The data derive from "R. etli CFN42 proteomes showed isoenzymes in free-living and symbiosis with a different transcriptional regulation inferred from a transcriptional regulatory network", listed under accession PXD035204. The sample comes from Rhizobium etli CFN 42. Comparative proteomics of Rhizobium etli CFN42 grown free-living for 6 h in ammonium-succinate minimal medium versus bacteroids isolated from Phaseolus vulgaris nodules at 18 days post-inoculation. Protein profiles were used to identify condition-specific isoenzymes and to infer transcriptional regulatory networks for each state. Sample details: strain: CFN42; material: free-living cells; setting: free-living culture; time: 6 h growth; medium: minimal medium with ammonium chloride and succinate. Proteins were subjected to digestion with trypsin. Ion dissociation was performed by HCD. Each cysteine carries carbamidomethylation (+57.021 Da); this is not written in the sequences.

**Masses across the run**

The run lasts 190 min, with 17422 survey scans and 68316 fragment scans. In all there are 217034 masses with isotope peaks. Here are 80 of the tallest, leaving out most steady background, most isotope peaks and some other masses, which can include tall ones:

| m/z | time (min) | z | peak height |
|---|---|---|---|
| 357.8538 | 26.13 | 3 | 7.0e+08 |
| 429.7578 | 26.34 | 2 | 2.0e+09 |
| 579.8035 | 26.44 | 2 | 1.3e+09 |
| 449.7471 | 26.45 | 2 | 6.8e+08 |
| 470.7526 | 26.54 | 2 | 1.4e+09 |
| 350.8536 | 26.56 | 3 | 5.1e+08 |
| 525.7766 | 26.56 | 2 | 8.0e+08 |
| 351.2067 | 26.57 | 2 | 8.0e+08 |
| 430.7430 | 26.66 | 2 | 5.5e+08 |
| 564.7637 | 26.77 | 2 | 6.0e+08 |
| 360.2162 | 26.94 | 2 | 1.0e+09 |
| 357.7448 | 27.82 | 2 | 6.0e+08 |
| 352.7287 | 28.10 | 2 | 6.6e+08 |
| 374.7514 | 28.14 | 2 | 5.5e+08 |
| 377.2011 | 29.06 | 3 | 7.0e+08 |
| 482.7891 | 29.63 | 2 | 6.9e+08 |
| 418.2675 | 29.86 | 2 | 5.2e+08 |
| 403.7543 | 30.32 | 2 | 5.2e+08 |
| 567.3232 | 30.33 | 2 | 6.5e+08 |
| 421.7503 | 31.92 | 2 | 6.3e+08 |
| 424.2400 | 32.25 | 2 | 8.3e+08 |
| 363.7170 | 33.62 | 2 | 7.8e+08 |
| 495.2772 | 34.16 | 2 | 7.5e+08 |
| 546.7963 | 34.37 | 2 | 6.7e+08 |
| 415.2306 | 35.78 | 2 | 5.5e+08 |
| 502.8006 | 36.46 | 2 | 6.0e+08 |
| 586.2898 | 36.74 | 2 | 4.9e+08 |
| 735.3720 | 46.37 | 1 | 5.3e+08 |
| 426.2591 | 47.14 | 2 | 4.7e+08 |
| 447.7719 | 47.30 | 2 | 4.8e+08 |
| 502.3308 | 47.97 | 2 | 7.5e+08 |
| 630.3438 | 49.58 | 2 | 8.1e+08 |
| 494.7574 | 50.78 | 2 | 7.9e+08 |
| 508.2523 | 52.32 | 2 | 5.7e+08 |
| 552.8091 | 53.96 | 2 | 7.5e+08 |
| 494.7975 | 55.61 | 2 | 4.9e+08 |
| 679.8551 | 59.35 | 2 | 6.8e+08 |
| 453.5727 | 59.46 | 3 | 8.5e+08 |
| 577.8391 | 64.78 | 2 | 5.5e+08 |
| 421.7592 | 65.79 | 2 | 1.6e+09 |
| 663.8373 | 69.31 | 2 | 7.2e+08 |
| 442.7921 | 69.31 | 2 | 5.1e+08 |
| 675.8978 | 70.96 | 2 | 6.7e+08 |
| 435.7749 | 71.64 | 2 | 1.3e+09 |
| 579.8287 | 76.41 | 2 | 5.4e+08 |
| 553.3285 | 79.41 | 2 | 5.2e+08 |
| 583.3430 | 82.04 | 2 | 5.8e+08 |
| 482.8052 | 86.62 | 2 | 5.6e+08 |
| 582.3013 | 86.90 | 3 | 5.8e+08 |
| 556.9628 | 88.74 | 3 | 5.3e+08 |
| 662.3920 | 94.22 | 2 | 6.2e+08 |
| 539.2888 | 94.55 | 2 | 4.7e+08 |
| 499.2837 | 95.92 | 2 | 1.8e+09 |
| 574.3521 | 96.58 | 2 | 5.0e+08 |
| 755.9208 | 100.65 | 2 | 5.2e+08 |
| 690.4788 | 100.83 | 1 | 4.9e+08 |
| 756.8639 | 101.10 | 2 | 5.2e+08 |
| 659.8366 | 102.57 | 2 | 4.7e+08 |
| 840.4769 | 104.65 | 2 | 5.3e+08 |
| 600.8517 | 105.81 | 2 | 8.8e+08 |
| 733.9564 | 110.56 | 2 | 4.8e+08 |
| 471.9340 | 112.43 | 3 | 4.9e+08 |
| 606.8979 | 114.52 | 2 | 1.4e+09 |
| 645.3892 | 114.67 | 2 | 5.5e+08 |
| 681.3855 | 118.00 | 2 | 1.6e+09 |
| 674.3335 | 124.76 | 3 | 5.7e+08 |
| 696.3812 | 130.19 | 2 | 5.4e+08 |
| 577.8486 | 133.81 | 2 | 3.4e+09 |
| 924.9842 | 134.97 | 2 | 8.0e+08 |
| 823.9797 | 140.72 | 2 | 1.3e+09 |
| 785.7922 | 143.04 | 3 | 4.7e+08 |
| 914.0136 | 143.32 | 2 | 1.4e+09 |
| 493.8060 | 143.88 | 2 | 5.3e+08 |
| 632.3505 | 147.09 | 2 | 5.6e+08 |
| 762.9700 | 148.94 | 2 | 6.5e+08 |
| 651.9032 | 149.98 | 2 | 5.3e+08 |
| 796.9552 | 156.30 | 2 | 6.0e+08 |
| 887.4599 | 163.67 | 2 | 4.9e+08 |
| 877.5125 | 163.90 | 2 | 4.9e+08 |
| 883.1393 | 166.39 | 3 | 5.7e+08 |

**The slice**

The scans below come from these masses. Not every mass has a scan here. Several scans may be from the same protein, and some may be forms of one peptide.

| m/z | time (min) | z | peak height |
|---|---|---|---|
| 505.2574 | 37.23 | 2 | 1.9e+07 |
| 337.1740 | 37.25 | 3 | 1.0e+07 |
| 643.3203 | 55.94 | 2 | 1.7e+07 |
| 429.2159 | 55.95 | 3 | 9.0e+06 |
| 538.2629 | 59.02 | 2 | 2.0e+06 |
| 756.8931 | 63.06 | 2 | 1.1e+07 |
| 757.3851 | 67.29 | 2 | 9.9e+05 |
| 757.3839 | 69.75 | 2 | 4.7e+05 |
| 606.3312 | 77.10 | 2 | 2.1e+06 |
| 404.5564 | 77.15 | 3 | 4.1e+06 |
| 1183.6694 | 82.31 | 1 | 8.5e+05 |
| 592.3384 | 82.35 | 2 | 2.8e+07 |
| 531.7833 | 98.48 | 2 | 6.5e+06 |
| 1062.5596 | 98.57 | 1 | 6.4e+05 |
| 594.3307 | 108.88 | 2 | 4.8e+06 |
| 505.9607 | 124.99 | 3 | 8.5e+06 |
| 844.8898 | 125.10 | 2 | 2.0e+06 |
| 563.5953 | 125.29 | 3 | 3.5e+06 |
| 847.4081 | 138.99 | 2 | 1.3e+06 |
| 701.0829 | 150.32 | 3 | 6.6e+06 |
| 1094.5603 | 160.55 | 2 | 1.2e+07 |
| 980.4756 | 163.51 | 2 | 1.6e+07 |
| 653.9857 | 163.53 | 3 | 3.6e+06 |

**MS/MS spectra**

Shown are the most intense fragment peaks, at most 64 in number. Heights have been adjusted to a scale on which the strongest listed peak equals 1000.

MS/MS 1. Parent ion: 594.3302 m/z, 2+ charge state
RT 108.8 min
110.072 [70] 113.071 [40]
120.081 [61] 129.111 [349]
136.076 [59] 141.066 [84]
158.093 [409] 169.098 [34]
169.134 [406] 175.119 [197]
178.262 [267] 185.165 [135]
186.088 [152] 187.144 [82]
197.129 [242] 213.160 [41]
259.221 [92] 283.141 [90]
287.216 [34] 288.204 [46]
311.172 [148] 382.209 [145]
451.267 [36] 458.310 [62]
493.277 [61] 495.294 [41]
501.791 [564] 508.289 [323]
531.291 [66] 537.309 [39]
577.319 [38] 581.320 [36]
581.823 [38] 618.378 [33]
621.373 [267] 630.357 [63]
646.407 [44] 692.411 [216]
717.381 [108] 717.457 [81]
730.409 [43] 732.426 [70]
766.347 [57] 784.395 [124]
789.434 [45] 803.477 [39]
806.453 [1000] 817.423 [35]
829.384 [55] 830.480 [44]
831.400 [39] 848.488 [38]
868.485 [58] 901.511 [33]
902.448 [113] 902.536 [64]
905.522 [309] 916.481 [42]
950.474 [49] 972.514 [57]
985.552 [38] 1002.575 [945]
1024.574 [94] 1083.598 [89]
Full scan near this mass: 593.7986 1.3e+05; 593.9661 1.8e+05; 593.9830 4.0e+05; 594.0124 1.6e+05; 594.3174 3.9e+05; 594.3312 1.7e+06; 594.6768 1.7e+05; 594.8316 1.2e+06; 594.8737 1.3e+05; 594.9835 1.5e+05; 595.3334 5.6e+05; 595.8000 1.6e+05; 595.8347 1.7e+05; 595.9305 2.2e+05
Peptide candidates: {"NAPVNALGYLR": "confident"}
From: Probable glyoxalase protein (RHE_CH01330, Q2KAK1)
Interpreted peaks:
136.076 → immonium Y
158.093 → a2
169.098 → AP internal
169.134 → PV-CO internal
175.119 → y1
186.088 → b2
197.129 → PV internal
283.141 → b3
288.204 → y2
311.172 → PVN internal
382.209 → b4
451.267 → y3
493.277 → y9-NH3^2+
495.294 → PVNAL internal
501.791 → y9^2+
508.289 → y4
537.309 → y10^2+
621.373 → y5
692.411 → y6
789.434 → y7-NH3
806.453 → y7
905.522 → y8
985.552 → y9-NH3
1002.575 → y9

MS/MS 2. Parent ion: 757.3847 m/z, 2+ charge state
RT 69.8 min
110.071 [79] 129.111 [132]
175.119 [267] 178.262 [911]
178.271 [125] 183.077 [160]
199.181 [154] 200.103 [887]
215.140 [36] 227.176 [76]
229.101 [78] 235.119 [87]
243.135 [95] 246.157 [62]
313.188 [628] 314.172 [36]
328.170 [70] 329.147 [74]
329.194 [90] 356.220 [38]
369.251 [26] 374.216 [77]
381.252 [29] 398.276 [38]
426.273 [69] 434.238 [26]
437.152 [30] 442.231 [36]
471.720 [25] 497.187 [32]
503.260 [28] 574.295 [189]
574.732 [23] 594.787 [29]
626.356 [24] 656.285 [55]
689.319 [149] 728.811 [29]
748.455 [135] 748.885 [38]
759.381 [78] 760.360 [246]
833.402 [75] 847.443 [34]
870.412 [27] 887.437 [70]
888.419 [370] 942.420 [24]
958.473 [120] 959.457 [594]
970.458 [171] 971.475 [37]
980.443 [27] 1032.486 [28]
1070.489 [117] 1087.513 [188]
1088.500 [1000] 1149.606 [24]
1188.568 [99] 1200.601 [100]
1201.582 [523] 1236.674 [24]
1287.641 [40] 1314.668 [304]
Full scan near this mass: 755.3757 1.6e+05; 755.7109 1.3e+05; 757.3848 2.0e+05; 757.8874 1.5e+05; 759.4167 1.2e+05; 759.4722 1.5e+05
Peptide candidates: {"AQLIEAQAN[Deamidated]AEQAR": "confident"}
From: HlyD family secretion protein (RHE_CH03298, Q2K524)
Interpreted peaks:
175.119 → y1
183.077 → b2-NH3
199.181 → LI-CO internal
200.103 → b2
215.140 → IE-CO internal
227.176 → LI internal
243.135 → IE internal
246.157 → y2
313.188 → b3
314.172 → IEA internal
329.147 → EAQ internal
356.220 → LIE internal
374.216 → y3
398.276 → a4
426.273 → b4
442.231 → IEAQ internal
471.720 → y9-NH3^2+
503.260 → y4
574.295 → y5
626.356 → b6
689.319 → y6
760.360 → y7
870.412 → y8-H2O
888.419 → y8
959.457 → y9
1070.489 → y10-H2O
1088.500 → y10
1201.582 → y11
1314.668 → y12

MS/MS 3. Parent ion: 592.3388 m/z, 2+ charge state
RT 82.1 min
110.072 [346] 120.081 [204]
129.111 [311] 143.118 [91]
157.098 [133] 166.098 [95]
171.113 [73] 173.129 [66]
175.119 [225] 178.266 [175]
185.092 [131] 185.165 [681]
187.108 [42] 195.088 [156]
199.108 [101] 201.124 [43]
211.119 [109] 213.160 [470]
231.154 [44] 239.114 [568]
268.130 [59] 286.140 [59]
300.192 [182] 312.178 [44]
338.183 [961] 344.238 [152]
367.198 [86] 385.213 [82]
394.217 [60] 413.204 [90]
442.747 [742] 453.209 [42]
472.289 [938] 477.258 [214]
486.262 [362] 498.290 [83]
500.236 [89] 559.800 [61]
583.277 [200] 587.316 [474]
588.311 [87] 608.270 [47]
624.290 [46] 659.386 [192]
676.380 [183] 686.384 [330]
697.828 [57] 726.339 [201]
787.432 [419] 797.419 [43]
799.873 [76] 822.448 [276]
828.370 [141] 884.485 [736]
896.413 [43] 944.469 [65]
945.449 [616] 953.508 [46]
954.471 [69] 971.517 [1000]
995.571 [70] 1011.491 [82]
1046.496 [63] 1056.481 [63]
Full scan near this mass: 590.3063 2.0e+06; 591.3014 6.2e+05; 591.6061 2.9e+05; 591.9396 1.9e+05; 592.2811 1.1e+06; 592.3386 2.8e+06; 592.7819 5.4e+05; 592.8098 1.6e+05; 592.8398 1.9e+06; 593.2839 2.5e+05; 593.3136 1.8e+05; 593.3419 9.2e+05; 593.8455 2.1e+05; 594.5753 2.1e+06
Peptide candidates: {"LVSPTVDPVTR": "confident"}
From: HlyD family secretion protein (RHE_CH03298, Q2K524)
Interpreted peaks:
157.098 → SP-CO internal
171.113 → PT-CO internal
173.129 → TV-CO internal
175.119 → y1
185.092 → SP internal
185.165 → a2
187.108 → VS internal
199.108 → PT internal
201.124 → TV internal
213.160 → b2
268.130 → SPT-H2O internal
286.140 → SPT internal
300.192 → b3
385.213 → y7-H2O^2+
394.217 → y7^2+
413.204 → PTVD internal
442.747 → y8^2+
472.289 → y4
477.258 → y9-H2O^2+
486.262 → y9^2+
498.290 → b5
587.316 → y5
686.384 → y6
787.432 → y7
884.485 → y8
953.508 → y9-H2O
971.517 → y9

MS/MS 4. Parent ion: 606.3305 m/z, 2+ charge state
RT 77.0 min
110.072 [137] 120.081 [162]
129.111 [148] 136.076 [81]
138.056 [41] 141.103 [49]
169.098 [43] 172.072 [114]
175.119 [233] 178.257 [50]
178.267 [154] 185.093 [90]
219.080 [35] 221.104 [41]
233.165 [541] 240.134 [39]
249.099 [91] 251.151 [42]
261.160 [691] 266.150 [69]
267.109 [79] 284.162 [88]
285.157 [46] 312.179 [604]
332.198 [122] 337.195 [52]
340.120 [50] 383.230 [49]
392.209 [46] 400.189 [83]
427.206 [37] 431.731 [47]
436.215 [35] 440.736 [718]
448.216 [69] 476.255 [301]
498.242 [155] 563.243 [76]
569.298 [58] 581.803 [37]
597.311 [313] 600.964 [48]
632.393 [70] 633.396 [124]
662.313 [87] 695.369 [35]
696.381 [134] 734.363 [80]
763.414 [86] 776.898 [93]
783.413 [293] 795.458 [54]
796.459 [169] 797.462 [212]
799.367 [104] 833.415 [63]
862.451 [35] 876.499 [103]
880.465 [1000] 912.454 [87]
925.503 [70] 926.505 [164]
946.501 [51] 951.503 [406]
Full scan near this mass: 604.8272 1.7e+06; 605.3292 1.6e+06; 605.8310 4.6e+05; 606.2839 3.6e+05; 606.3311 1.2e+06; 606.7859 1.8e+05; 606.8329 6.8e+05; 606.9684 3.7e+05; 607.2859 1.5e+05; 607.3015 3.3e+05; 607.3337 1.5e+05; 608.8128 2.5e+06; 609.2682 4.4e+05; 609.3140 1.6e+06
Peptide candidates: {"FLAPSVVADHR": "confident"}
From: Probable glyoxalase protein (RHE_CH01330, Q2KAK1)
Interpreted peaks:
110.072 → immonium H
120.081 → immonium F
141.103 → AP-CO internal
169.098 → AP internal
175.119 → y1
185.093 → PS internal
233.165 → a2
261.160 → b2
266.150 → PSV-H2O internal
284.162 → PSV internal
312.179 → y2
332.198 → b3
383.230 → PSVV internal
392.209 → y7^2+
427.206 → y3
431.731 → y8-H2O^2+
440.736 → y8^2+
476.255 → y9^2+
498.242 → y4
569.298 → PSVVAD internal
597.311 → y5
696.381 → y6
783.413 → y7
862.451 → y8-H2O
880.465 → y8
951.503 → y9

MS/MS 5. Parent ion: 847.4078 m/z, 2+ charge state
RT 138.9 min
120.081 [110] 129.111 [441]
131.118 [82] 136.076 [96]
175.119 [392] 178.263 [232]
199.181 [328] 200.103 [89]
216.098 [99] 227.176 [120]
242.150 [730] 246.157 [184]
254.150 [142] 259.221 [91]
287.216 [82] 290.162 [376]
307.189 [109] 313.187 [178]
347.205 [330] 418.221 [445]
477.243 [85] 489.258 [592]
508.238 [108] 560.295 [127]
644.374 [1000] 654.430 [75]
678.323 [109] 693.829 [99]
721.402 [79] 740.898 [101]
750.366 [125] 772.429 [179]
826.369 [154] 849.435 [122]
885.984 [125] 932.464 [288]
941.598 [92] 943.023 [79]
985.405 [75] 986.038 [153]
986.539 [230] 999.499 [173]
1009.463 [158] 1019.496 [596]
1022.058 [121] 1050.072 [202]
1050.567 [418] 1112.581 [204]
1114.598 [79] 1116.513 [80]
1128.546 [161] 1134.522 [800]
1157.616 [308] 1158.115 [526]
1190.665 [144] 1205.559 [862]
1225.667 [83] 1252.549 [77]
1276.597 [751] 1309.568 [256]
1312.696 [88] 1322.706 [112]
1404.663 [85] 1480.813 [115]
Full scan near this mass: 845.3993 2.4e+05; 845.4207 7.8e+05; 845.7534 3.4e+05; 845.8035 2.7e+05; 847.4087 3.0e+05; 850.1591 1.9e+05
Peptide candidates: {"ITGLGDQCVEIAMMR": "fairly confident"}
From: Probable glyoxalase protein (RHE_CH01330, Q2KAK1)
Interpreted peaks:
175.119 → y1
254.150 → b3-H2O
508.238 → y4
750.366 → y6
849.435 → y7
1009.463 → y8
1252.549 → y10
1309.568 → y11

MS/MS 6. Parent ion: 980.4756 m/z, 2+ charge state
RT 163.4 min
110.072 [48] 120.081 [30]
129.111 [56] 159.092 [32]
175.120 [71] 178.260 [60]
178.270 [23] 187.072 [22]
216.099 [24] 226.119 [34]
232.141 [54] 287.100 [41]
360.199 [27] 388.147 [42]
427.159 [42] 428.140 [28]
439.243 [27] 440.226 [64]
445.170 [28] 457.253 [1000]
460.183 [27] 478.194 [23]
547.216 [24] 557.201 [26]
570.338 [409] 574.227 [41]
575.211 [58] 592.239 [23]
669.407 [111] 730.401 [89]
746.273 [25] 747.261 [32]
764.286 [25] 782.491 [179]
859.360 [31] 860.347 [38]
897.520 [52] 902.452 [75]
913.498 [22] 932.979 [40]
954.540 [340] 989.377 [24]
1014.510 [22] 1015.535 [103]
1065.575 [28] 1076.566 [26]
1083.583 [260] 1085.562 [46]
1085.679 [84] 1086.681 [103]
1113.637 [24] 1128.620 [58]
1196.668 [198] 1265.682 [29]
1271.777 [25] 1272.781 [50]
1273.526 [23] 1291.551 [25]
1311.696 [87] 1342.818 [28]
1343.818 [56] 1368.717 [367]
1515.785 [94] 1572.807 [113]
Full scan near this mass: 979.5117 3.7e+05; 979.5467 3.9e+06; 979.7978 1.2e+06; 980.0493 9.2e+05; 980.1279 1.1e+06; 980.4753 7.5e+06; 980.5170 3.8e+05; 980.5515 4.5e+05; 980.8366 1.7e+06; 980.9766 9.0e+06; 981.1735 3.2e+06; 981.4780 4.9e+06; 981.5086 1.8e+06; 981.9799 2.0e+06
Peptide candidates: {"DGNTGFGDLEGDLVLPQGR": "confident"}
From: Probable membrane-bound lytic murein transglycosylase protein (RHE_CH02869, Q2K699)
Interpreted peaks:
120.081 → immonium F
175.120 → y1
187.072 → EG internal
216.099 → NT internal
226.119 → PQ internal
232.141 → y2
287.100 → b3
360.199 → y3
388.147 → b4
427.159 → b5-H2O
428.140 → b5-NH3
439.243 → y4-H2O
440.226 → y4-NH3
445.170 → b5
457.253 → y4
570.338 → y5
574.227 → b6-H2O
575.211 → b6-NH3
592.239 → b6
669.407 → y6
746.273 → b8-H2O
747.261 → b8-NH3
764.286 → b8
782.491 → y7
859.360 → b9-H2O
860.347 → b9-NH3
897.520 → y8
954.540 → y9
1065.575 → y10-H2O
1083.583 → y10
1196.668 → y11
1273.526 → b13-H2O
1291.551 → b13
1311.696 → y12
1368.717 → y13
1515.785 → y14
1572.807 → y15

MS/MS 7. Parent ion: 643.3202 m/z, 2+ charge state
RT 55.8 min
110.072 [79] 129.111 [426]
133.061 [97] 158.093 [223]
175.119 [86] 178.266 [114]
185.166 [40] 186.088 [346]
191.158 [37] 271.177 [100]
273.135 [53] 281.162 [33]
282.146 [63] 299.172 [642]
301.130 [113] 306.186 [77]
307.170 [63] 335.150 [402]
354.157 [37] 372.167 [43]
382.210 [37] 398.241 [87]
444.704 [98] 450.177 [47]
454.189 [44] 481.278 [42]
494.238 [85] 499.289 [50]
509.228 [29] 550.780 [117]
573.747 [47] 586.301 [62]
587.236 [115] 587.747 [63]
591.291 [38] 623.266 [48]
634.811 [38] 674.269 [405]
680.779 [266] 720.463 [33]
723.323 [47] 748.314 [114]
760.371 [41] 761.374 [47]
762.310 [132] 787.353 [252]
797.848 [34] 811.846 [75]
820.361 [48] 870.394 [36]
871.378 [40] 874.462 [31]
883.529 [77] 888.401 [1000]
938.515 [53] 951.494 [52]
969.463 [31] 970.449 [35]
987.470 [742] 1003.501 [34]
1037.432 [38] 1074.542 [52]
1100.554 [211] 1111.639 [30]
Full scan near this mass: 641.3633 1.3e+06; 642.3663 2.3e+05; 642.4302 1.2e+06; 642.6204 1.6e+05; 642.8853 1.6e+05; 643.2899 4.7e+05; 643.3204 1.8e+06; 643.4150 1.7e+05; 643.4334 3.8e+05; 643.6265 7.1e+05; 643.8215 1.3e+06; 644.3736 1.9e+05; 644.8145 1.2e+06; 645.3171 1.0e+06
Peptide candidates: {"NALVTLSHDCR": "confident"}
From: Probable membrane-bound lytic murein transglycosylase protein (RHE_CH02869, Q2K699)
Interpreted peaks:
110.072 → immonium H
158.093 → a2
175.119 → y1
186.088 → b2
271.177 → a3
281.162 → b3-H2O
282.146 → b3-NH3
299.172 → b3
335.150 → y2
398.241 → b4
444.704 → y7^2+
450.177 → y3
481.278 → b5-H2O
494.238 → y8^2+
499.289 → b5
550.780 → y9^2+
586.301 → y10^2+
587.236 → y4
634.811 → prec-NH3^2+
674.269 → y5
787.353 → y6
870.394 → y7-H2O
871.378 → y7-NH3
888.401 → y7
951.494 → b9
969.463 → y8-H2O
970.449 → y8-NH3
987.470 → y8
1100.554 → y9

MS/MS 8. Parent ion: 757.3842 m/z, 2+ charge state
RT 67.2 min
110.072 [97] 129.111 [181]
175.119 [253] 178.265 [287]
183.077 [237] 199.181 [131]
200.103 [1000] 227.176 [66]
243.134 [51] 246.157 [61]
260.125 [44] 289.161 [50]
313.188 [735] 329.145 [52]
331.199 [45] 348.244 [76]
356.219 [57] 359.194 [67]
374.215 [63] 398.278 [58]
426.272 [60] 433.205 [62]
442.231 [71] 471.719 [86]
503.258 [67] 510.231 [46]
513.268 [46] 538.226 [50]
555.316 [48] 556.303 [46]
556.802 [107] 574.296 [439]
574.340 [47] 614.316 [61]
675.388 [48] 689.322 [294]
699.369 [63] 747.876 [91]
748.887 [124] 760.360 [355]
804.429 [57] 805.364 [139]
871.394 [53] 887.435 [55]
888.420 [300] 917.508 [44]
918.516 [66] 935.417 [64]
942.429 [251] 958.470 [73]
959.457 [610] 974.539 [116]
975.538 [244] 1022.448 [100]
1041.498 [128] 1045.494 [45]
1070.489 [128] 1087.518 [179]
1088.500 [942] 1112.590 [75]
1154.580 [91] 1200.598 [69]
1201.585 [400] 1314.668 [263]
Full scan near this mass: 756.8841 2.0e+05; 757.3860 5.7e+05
The same precursor as scan 2, but 3 min earlier. The peaks in common include scan 2's y5, y6, y7, y8, y9, y10, y11 and y12.
Peptide candidates: {"AQLIEAQAN[Deamidated]AEQAR": "confident"}
From: HlyD family secretion protein (RHE_CH03298, Q2K524)
Interpreted peaks:
175.119 → y1
183.077 → b2-NH3
199.181 → LI-CO internal
200.103 → b2
227.176 → LI internal
243.134 → IE internal
246.157 → y2
313.188 → b3
329.145 → EAQ internal
356.219 → LIE internal
374.215 → y3
398.278 → a4
426.272 → b4
442.231 → IEAQ internal
471.719 → y9-NH3^2+
503.258 → y4
555.316 → b5
574.296 → y5
689.322 → y6
760.360 → y7
871.394 → y8-NH3
888.420 → y8
942.429 → y9-NH3
959.457 → y9
1070.489 → y10-H2O
1088.500 → y10
1201.585 → y11
1314.668 → y12

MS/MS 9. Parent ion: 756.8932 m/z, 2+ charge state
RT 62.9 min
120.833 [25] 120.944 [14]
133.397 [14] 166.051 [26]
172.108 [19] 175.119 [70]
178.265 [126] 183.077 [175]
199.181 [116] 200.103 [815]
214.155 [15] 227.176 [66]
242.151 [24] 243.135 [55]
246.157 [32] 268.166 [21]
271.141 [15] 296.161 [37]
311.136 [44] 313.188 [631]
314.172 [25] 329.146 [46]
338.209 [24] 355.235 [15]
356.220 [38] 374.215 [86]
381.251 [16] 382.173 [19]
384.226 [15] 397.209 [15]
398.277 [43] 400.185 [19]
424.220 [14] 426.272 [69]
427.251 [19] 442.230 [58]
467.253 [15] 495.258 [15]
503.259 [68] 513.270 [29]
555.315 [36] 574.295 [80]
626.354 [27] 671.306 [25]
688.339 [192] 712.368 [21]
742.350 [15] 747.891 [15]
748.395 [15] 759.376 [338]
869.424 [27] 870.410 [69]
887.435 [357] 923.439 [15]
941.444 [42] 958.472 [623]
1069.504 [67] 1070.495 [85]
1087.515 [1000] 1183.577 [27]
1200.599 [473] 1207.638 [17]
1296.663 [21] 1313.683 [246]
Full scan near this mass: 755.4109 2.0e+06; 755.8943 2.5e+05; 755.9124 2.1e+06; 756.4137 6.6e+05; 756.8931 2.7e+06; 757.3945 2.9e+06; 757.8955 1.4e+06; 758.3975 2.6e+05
Against scan 8, this peptide measures about 0.98 Da lighter. The peaks in common include that scan's b3, b4, b5, y1, y2, y3, y4 and y5. Shifted by that mass: that scan's y6 to 688.339, y7 to 759.376, y8 to 887.435, y9 to 958.472, y10 to 1087.515.
Peptide candidates: {"AQLIEAQANAEQAR": "confident"}
From: HlyD family secretion protein (RHE_CH03298, Q2K524)
Interpreted peaks:
172.108 → a2
175.119 → y1
183.077 → b2-NH3
199.181 → LI-CO internal
200.103 → b2
214.155 → QL-CO internal
227.176 → LI internal
242.151 → QL internal
243.135 → IE internal
246.157 → y2
271.141 → AQA internal
296.161 → b3-NH3
311.136 → EAQ-H2O internal
313.188 → b3
314.172 → IEA internal
329.146 → EAQ internal
338.209 → LIE-H2O internal
355.235 → QLI internal
356.220 → LIE internal
374.215 → y3
398.277 → a4
400.185 → EAQA internal
426.272 → b4
442.230 → IEAQ internal
503.259 → y4
555.315 → b5
574.295 → y5
626.354 → b6
671.306 → y6-NH3
688.339 → y6
712.368 → y13-H2O^2+
742.350 → y7-NH3
747.891 → prec-H2O^2+
748.395 → prec-H2O^2+ M+1
759.376 → y7
869.424 → y8-H2O
870.410 → y8-NH3
887.435 → y8
941.444 → y9-NH3
958.472 → y9
1069.504 → y10-H2O
1070.495 → y10-NH3
1087.515 → y10
1183.577 → y11-NH3
1200.599 → y11
1296.663 → y12-NH3
1313.683 → y12

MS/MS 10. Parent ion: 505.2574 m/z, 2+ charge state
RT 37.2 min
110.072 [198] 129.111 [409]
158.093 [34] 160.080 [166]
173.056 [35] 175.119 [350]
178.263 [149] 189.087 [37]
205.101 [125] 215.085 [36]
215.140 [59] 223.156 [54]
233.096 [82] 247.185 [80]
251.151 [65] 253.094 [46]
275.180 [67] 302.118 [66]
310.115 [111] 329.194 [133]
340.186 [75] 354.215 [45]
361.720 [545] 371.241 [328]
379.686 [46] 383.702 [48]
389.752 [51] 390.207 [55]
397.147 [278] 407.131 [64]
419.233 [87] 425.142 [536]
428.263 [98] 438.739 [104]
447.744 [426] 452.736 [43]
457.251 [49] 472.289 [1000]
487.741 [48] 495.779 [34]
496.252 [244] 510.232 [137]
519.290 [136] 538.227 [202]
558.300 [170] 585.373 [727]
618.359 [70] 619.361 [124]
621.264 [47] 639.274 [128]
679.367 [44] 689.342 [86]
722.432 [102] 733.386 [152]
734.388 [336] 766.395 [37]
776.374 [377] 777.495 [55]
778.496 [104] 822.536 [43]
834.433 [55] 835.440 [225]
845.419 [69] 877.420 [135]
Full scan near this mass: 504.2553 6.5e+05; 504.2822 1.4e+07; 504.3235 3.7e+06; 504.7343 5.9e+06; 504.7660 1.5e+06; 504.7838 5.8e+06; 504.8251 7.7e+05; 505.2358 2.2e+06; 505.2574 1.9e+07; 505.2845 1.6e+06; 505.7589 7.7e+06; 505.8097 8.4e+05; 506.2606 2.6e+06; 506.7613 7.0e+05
Peptide candidates: {"DGDHITPVR": "confident"}
From: HlyD family secretion protein (RHE_CH03298, Q2K524)
Interpreted peaks:
110.072 → immonium H
158.093 → y1-NH3
173.056 → b2
175.119 → y1
215.140 → IT internal
223.156 → HI-CO internal
251.151 → HI internal
253.094 → DH internal
310.115 → GDH internal
354.215 → y3-NH3
361.720 → y6^2+
371.241 → y3
397.147 → a4
407.131 → b4-H2O
419.233 → y7^2+
425.142 → b4
438.739 → y8-H2O^2+
447.744 → y8^2+
472.289 → y4
496.252 → prec-H2O^2+
510.232 → a5
538.227 → b5
585.373 → y5
621.264 → b6-H2O
639.274 → b6
722.432 → y6

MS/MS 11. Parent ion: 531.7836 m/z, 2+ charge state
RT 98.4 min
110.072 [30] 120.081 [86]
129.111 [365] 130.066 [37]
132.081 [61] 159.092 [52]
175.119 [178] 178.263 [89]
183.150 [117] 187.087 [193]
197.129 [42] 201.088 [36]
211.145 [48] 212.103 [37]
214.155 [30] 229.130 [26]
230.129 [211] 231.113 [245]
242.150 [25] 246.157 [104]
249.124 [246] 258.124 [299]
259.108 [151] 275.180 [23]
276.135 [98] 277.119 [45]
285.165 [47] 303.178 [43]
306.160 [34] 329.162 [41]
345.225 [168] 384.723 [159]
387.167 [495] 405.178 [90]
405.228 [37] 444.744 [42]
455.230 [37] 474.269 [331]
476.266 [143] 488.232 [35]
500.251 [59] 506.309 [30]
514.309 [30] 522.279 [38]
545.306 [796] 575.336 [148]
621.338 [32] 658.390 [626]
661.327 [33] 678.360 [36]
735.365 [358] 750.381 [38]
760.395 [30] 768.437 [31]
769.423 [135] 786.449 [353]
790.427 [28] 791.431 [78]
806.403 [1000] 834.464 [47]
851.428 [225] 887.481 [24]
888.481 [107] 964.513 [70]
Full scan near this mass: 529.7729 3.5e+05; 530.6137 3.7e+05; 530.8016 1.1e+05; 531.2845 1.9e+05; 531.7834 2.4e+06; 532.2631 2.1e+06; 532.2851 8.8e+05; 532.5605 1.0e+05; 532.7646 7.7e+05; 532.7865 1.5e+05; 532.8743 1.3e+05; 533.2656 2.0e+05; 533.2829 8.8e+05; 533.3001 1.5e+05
Peptide candidates: {"EFQLAEVAR": "confident"}
From: Plasmid partitioning protein RepAb (repAb, Q2K288)
Interpreted peaks:
120.081 → immonium F
175.119 → y1
201.088 → AE internal
214.155 → QL-CO internal
229.130 → y2-NH3
242.150 → QL internal
246.157 → y2
249.124 → a2
259.108 → b2-H2O
276.135 → FQ internal
277.119 → b2
345.225 → y3
384.723 → y7-H2O^2+
387.167 → b3-H2O
405.178 → b3
474.269 → y4
500.251 → b4-H2O
545.306 → y5
658.390 → y6
768.437 → y7-H2O
769.423 → y7-NH3
786.449 → y7
Likely interfering peptide: AWACVAVMR, charge 2, m/z 532.26; its peaks: b2 258.124, y2 306.160, b3 329.162, y3 405.228, y4 476.266, y5 575.336, y6 735.365, y7 806.403

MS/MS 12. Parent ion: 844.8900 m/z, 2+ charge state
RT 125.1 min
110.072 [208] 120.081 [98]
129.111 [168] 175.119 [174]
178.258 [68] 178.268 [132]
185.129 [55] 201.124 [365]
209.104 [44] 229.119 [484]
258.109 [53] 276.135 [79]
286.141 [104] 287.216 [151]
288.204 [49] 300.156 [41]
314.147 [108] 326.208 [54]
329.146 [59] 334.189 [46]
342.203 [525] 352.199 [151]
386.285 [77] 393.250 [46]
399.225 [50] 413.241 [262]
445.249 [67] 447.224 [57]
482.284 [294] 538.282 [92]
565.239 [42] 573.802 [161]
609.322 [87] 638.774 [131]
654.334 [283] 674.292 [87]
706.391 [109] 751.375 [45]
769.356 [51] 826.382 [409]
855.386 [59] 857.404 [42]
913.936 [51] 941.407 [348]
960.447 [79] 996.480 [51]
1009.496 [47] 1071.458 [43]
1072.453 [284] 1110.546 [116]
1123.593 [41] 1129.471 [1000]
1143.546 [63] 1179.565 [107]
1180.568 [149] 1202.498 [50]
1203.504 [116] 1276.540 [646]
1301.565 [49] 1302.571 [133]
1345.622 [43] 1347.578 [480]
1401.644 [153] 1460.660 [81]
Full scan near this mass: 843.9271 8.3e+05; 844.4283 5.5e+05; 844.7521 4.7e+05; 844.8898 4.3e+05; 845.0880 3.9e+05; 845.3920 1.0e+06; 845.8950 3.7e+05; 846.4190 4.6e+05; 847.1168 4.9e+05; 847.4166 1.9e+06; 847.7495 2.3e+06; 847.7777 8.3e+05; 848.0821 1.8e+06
Peptide candidates: {"DIIAFGMDGDGDGHIR": "confident"}
From: Probable membrane-bound lytic murein transglycosylase protein (RHE_CH02869, Q2K699)
Interpreted peaks:
110.072 → immonium H
120.081 → immonium F
175.119 → y1
185.129 → IA internal
201.124 → a2
229.119 → b2
276.135 → AFG internal
288.204 → y2
342.203 → b3
413.241 → b4
482.284 → y4
565.239 → y11^2+
638.774 → y12^2+
654.334 → y6
674.292 → y13^2+
769.356 → y7
826.382 → y8
941.407 → y9
1072.453 → y10
1129.471 → y11
1276.540 → y12
1347.578 → y13
1460.660 → y14

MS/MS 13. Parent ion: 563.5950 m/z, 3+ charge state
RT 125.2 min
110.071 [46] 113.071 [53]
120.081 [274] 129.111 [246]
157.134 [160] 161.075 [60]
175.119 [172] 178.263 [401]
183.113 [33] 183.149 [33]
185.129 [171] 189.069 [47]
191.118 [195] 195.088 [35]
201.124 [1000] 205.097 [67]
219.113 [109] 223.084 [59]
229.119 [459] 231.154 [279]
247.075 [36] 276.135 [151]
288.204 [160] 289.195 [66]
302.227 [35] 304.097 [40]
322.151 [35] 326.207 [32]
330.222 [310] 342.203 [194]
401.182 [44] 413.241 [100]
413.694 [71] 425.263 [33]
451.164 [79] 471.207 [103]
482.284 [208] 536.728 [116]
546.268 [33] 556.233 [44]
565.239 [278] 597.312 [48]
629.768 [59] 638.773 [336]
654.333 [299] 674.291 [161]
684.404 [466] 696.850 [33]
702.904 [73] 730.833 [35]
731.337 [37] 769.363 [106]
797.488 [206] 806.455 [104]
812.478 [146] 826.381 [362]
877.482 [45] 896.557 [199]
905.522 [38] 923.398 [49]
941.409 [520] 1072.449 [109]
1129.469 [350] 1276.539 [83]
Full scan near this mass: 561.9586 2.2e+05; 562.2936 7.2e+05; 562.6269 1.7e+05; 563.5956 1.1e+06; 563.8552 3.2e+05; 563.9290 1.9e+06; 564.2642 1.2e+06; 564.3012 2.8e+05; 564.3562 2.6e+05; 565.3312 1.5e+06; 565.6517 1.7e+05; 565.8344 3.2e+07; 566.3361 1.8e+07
Same neutral mass as scan 12, in a different charge state and at about the same time. Recurring here: scan 12's y8, y9, y10, y11, y11^2+, y12, y12^2+ and y13^2+.
Peptide candidates: {"DIIAFGMDGDGDGHIR": "confident"}
From: Probable membrane-bound lytic murein transglycosylase protein (RHE_CH02869, Q2K699)
Interpreted peaks:
110.071 → immonium H
120.081 → immonium F
157.134 → IA-CO internal
161.075 → GM-CO internal
175.119 → y1
185.129 → IA internal
189.069 → GM internal
191.118 → AF-CO internal
195.088 → GH internal
201.124 → a2
205.097 → FG internal
219.113 → AF internal
229.119 → b2
247.075 → MD internal
276.135 → AFG internal
288.204 → y2
304.097 → GMD internal
342.203 → b3
413.241 → b4
413.694 → y8^2+
425.263 → y3
451.164 → FGMD internal
471.207 → y9^2+
482.284 → y4
536.728 → y10^2+
556.233 → y11-H2O^2+
565.239 → y11^2+
597.312 → y5
629.768 → y12-H2O^2+
638.773 → y12^2+
654.333 → y6
674.291 → y13^2+
730.833 → y14^2+
731.337 → y14^2+ M+1
769.363 → y7
826.381 → y8
923.398 → y9-H2O
941.409 → y9
1072.449 → y10
1129.469 → y11
1276.539 → y12

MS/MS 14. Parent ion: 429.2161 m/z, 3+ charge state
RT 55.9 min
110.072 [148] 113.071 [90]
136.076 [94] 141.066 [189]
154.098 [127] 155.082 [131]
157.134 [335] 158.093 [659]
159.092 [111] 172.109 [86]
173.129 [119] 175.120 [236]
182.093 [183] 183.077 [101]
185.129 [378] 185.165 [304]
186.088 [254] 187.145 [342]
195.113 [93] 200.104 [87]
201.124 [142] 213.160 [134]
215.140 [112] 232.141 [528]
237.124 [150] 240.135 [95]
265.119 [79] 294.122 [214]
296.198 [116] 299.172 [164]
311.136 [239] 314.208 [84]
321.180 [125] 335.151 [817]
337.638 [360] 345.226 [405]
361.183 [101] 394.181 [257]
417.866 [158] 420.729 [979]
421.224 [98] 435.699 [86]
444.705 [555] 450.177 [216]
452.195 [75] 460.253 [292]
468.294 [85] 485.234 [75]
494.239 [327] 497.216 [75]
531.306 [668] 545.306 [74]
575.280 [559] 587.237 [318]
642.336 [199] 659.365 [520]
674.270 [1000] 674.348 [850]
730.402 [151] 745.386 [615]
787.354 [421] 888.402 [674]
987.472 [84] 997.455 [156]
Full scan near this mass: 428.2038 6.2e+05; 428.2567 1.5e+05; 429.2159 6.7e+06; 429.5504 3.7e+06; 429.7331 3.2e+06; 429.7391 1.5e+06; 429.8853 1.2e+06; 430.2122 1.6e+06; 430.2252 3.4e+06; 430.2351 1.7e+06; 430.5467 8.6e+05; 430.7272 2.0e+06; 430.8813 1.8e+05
The same neutral mass as scan 7, at another charge and at about the same time. The peaks in common include scan 7's y3, y4, y5, y6, y7, y7^2+, y8 and y8^2+.
Peptide candidates: {"NALVTLSHDCR": "confident"}
From: Probable membrane-bound lytic murein transglycosylase protein (RHE_CH02869, Q2K699)
Interpreted peaks:
110.072 → immonium H
158.093 → a2
175.120 → y1
186.088 → b2
294.122 → y4^2+
296.198 → LVT-H2O internal
299.172 → b3
314.208 → LVT internal
335.151 → y2
337.638 → y5^2+
394.181 → y6^2+
435.699 → y7-H2O^2+
444.705 → y7^2+
450.177 → y3
485.234 → y8-H2O^2+
494.239 → y8^2+
587.237 → y4
674.270 → y5
787.354 → y6
888.402 → y7
987.472 → y8
Likely interfering peptide: QAQWLGR, charge 2, m/z 429.73; its peaks: b2 200.104, y2 232.141, y3 345.226, y4 531.306, y5 659.365, y6 730.402

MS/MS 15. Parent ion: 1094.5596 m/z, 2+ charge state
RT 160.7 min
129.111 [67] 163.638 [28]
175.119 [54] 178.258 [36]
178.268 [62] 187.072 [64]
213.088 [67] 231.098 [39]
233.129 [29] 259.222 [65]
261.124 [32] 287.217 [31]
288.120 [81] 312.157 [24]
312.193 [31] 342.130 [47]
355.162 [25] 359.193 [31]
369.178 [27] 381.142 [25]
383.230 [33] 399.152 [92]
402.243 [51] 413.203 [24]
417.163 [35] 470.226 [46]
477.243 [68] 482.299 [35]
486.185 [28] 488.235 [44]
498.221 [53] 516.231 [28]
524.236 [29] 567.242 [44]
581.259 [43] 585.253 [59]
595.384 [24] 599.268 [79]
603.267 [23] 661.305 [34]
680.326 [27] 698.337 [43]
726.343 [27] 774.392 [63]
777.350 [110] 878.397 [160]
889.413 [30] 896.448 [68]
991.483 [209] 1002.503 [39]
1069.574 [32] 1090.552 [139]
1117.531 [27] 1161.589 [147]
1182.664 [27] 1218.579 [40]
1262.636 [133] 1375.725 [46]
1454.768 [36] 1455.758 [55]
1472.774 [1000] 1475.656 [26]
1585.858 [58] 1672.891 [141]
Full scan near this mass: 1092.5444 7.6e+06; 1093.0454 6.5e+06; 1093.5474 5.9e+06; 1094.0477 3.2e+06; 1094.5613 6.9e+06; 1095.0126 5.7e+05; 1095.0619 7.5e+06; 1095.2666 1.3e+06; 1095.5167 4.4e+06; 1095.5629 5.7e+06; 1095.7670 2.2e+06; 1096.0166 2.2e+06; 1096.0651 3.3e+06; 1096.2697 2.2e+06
Peptide candidates: {"ETEGVSLPLTAVLTGNEGSSAR": "confident"}
From: HlyD family secretion protein (RHE_CH03298, Q2K524)
Interpreted peaks:
175.119 → y1
187.072 → EG internal
213.088 → b2-H2O
231.098 → b2
288.120 → TEG internal
312.193 → PLT internal
342.130 → b3-H2O
383.230 → PLTA internal
399.152 → b4-H2O
417.163 → b4
477.243 → y5
482.299 → PLTAV internal
488.235 → a5
498.221 → b5-H2O
516.231 → b5
585.253 → b6-H2O
595.384 → PLTAVL internal
603.267 → b6
698.337 → b7-H2O
777.350 → y8
878.397 → y9
991.483 → y10
1090.552 → y11
1161.589 → y12
1262.636 → y13
1375.725 → y14
1454.768 → y15-H2O
1455.758 → y15-NH3
1472.774 → y15
1585.858 → y16
1672.891 → y17

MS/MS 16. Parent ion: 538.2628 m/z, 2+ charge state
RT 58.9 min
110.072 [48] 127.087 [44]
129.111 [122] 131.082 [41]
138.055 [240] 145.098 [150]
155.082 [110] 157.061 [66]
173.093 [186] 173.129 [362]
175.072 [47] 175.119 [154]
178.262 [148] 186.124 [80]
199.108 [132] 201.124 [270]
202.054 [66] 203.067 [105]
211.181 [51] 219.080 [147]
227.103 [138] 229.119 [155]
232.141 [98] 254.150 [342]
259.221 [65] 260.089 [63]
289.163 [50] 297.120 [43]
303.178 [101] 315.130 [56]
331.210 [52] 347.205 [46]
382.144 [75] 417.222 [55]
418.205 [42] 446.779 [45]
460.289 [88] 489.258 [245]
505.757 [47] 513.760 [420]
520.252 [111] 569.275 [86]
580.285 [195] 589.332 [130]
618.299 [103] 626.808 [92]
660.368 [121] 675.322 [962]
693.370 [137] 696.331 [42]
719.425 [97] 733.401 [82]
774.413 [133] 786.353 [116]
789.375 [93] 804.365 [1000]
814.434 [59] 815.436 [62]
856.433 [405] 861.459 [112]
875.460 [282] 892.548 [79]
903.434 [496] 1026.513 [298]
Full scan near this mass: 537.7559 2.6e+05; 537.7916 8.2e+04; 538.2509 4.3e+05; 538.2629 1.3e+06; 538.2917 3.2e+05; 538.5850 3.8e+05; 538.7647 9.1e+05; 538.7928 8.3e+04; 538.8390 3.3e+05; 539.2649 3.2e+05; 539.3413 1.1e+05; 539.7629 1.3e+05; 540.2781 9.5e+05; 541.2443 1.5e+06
Peptide candidates: {"ATVEGEWAGR": "confident"}
From: Probable glyoxalase protein (RHE_CH01330, Q2KAK1)
Interpreted peaks:
145.098 → a2
155.082 → b2-H2O
173.093 → b2
173.129 → TV-CO internal
175.119 → y1
201.124 → TV internal
229.119 → VE internal
232.141 → y2
254.150 → b3-H2O
303.178 → y3
489.258 → y4
618.299 → y5
675.322 → y6
786.353 → y7-H2O
804.365 → y7
903.434 → y8

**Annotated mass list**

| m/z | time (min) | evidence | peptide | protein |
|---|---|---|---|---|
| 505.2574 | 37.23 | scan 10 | DGDHITPVR | HlyD family secretion protein (Q2K524) |
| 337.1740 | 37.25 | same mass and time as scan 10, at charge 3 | DGDHITPVR | HlyD family secretion protein (Q2K524) |
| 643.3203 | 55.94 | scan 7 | NALVTLSHDCR | Probable membrane-bound lytic murein transglycosylase protein (Q2K699) |
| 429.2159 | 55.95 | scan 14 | NALVTLSHDCR | Probable membrane-bound lytic murein transglycosylase protein (Q2K699) |
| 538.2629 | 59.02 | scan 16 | ATVEGEWAGR | Probable glyoxalase protein (Q2KAK1) |
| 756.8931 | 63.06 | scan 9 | AQLIEAQANAEQAR | HlyD family secretion protein (Q2K524) |
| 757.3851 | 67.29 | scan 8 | AQLIEAQAN[Deamidated]AEQAR | HlyD family secretion protein (Q2K524) |
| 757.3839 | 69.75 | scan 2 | AQLIEAQAN[Deamidated]AEQAR | HlyD family secretion protein (Q2K524) |
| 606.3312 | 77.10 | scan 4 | FLAPSVVADHR | Probable glyoxalase protein (Q2KAK1) |
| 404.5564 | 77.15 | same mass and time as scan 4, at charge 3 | FLAPSVVADHR | Probable glyoxalase protein (Q2KAK1) |
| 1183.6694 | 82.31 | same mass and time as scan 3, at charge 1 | LVSPTVDPVTR | HlyD family secretion protein (Q2K524) |
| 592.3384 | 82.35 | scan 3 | LVSPTVDPVTR | HlyD family secretion protein (Q2K524) |
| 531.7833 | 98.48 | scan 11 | EFQLAEVAR | repAb |
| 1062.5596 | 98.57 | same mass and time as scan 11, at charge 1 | EFQLAEVAR | repAb |
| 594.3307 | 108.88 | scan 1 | NAPVNALGYLR | Probable glyoxalase protein (Q2KAK1) |
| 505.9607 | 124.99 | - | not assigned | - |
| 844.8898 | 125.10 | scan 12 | DIIAFGMDGDGDGHIR | Probable membrane-bound lytic murein transglycosylase protein (Q2K699) |
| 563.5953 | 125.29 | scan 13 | DIIAFGMDGDGDGHIR | Probable membrane-bound lytic murein transglycosylase protein (Q2K699) |
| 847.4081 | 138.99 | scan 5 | ITGLGDQCVEIAMMR | Probable glyoxalase protein (Q2KAK1) |
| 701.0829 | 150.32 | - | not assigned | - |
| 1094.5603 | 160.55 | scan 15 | ETEGVSLPLTAVLTGNEGSSAR | HlyD family secretion protein (Q2K524) |
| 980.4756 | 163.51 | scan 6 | DGNTGFGDLEGDLVLPQGR | Probable membrane-bound lytic murein transglycosylase protein (Q2K699) |
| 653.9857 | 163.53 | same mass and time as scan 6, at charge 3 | DGNTGFGDLEGDLVLPQGR | Probable membrane-bound lytic murein transglycosylase protein (Q2K699) |

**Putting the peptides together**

- Scans 1, 4, 5 and 16: 4 peptides of Probable glyoxalase protein (RHE_CH01330, Q2KAK1). These scans cover residues 34-58 and 71-92 of its 145 residues.
- Scans 2, 3, 8, 9, 10 and 15: 4 peptides of HlyD family secretion protein (RHE_CH03298, Q2K524). These scans cover residues 126-139, 278-288, 316-337 and 381-389 of its 396 residues.
- Scans 6, 7, 12, 13 and 14: 3 peptides of Probable membrane-bound lytic murein transglycosylase protein (RHE_CH02869, Q2K699). These scans cover residues 152-162, 205-220 and 282-300 of its 406 residues.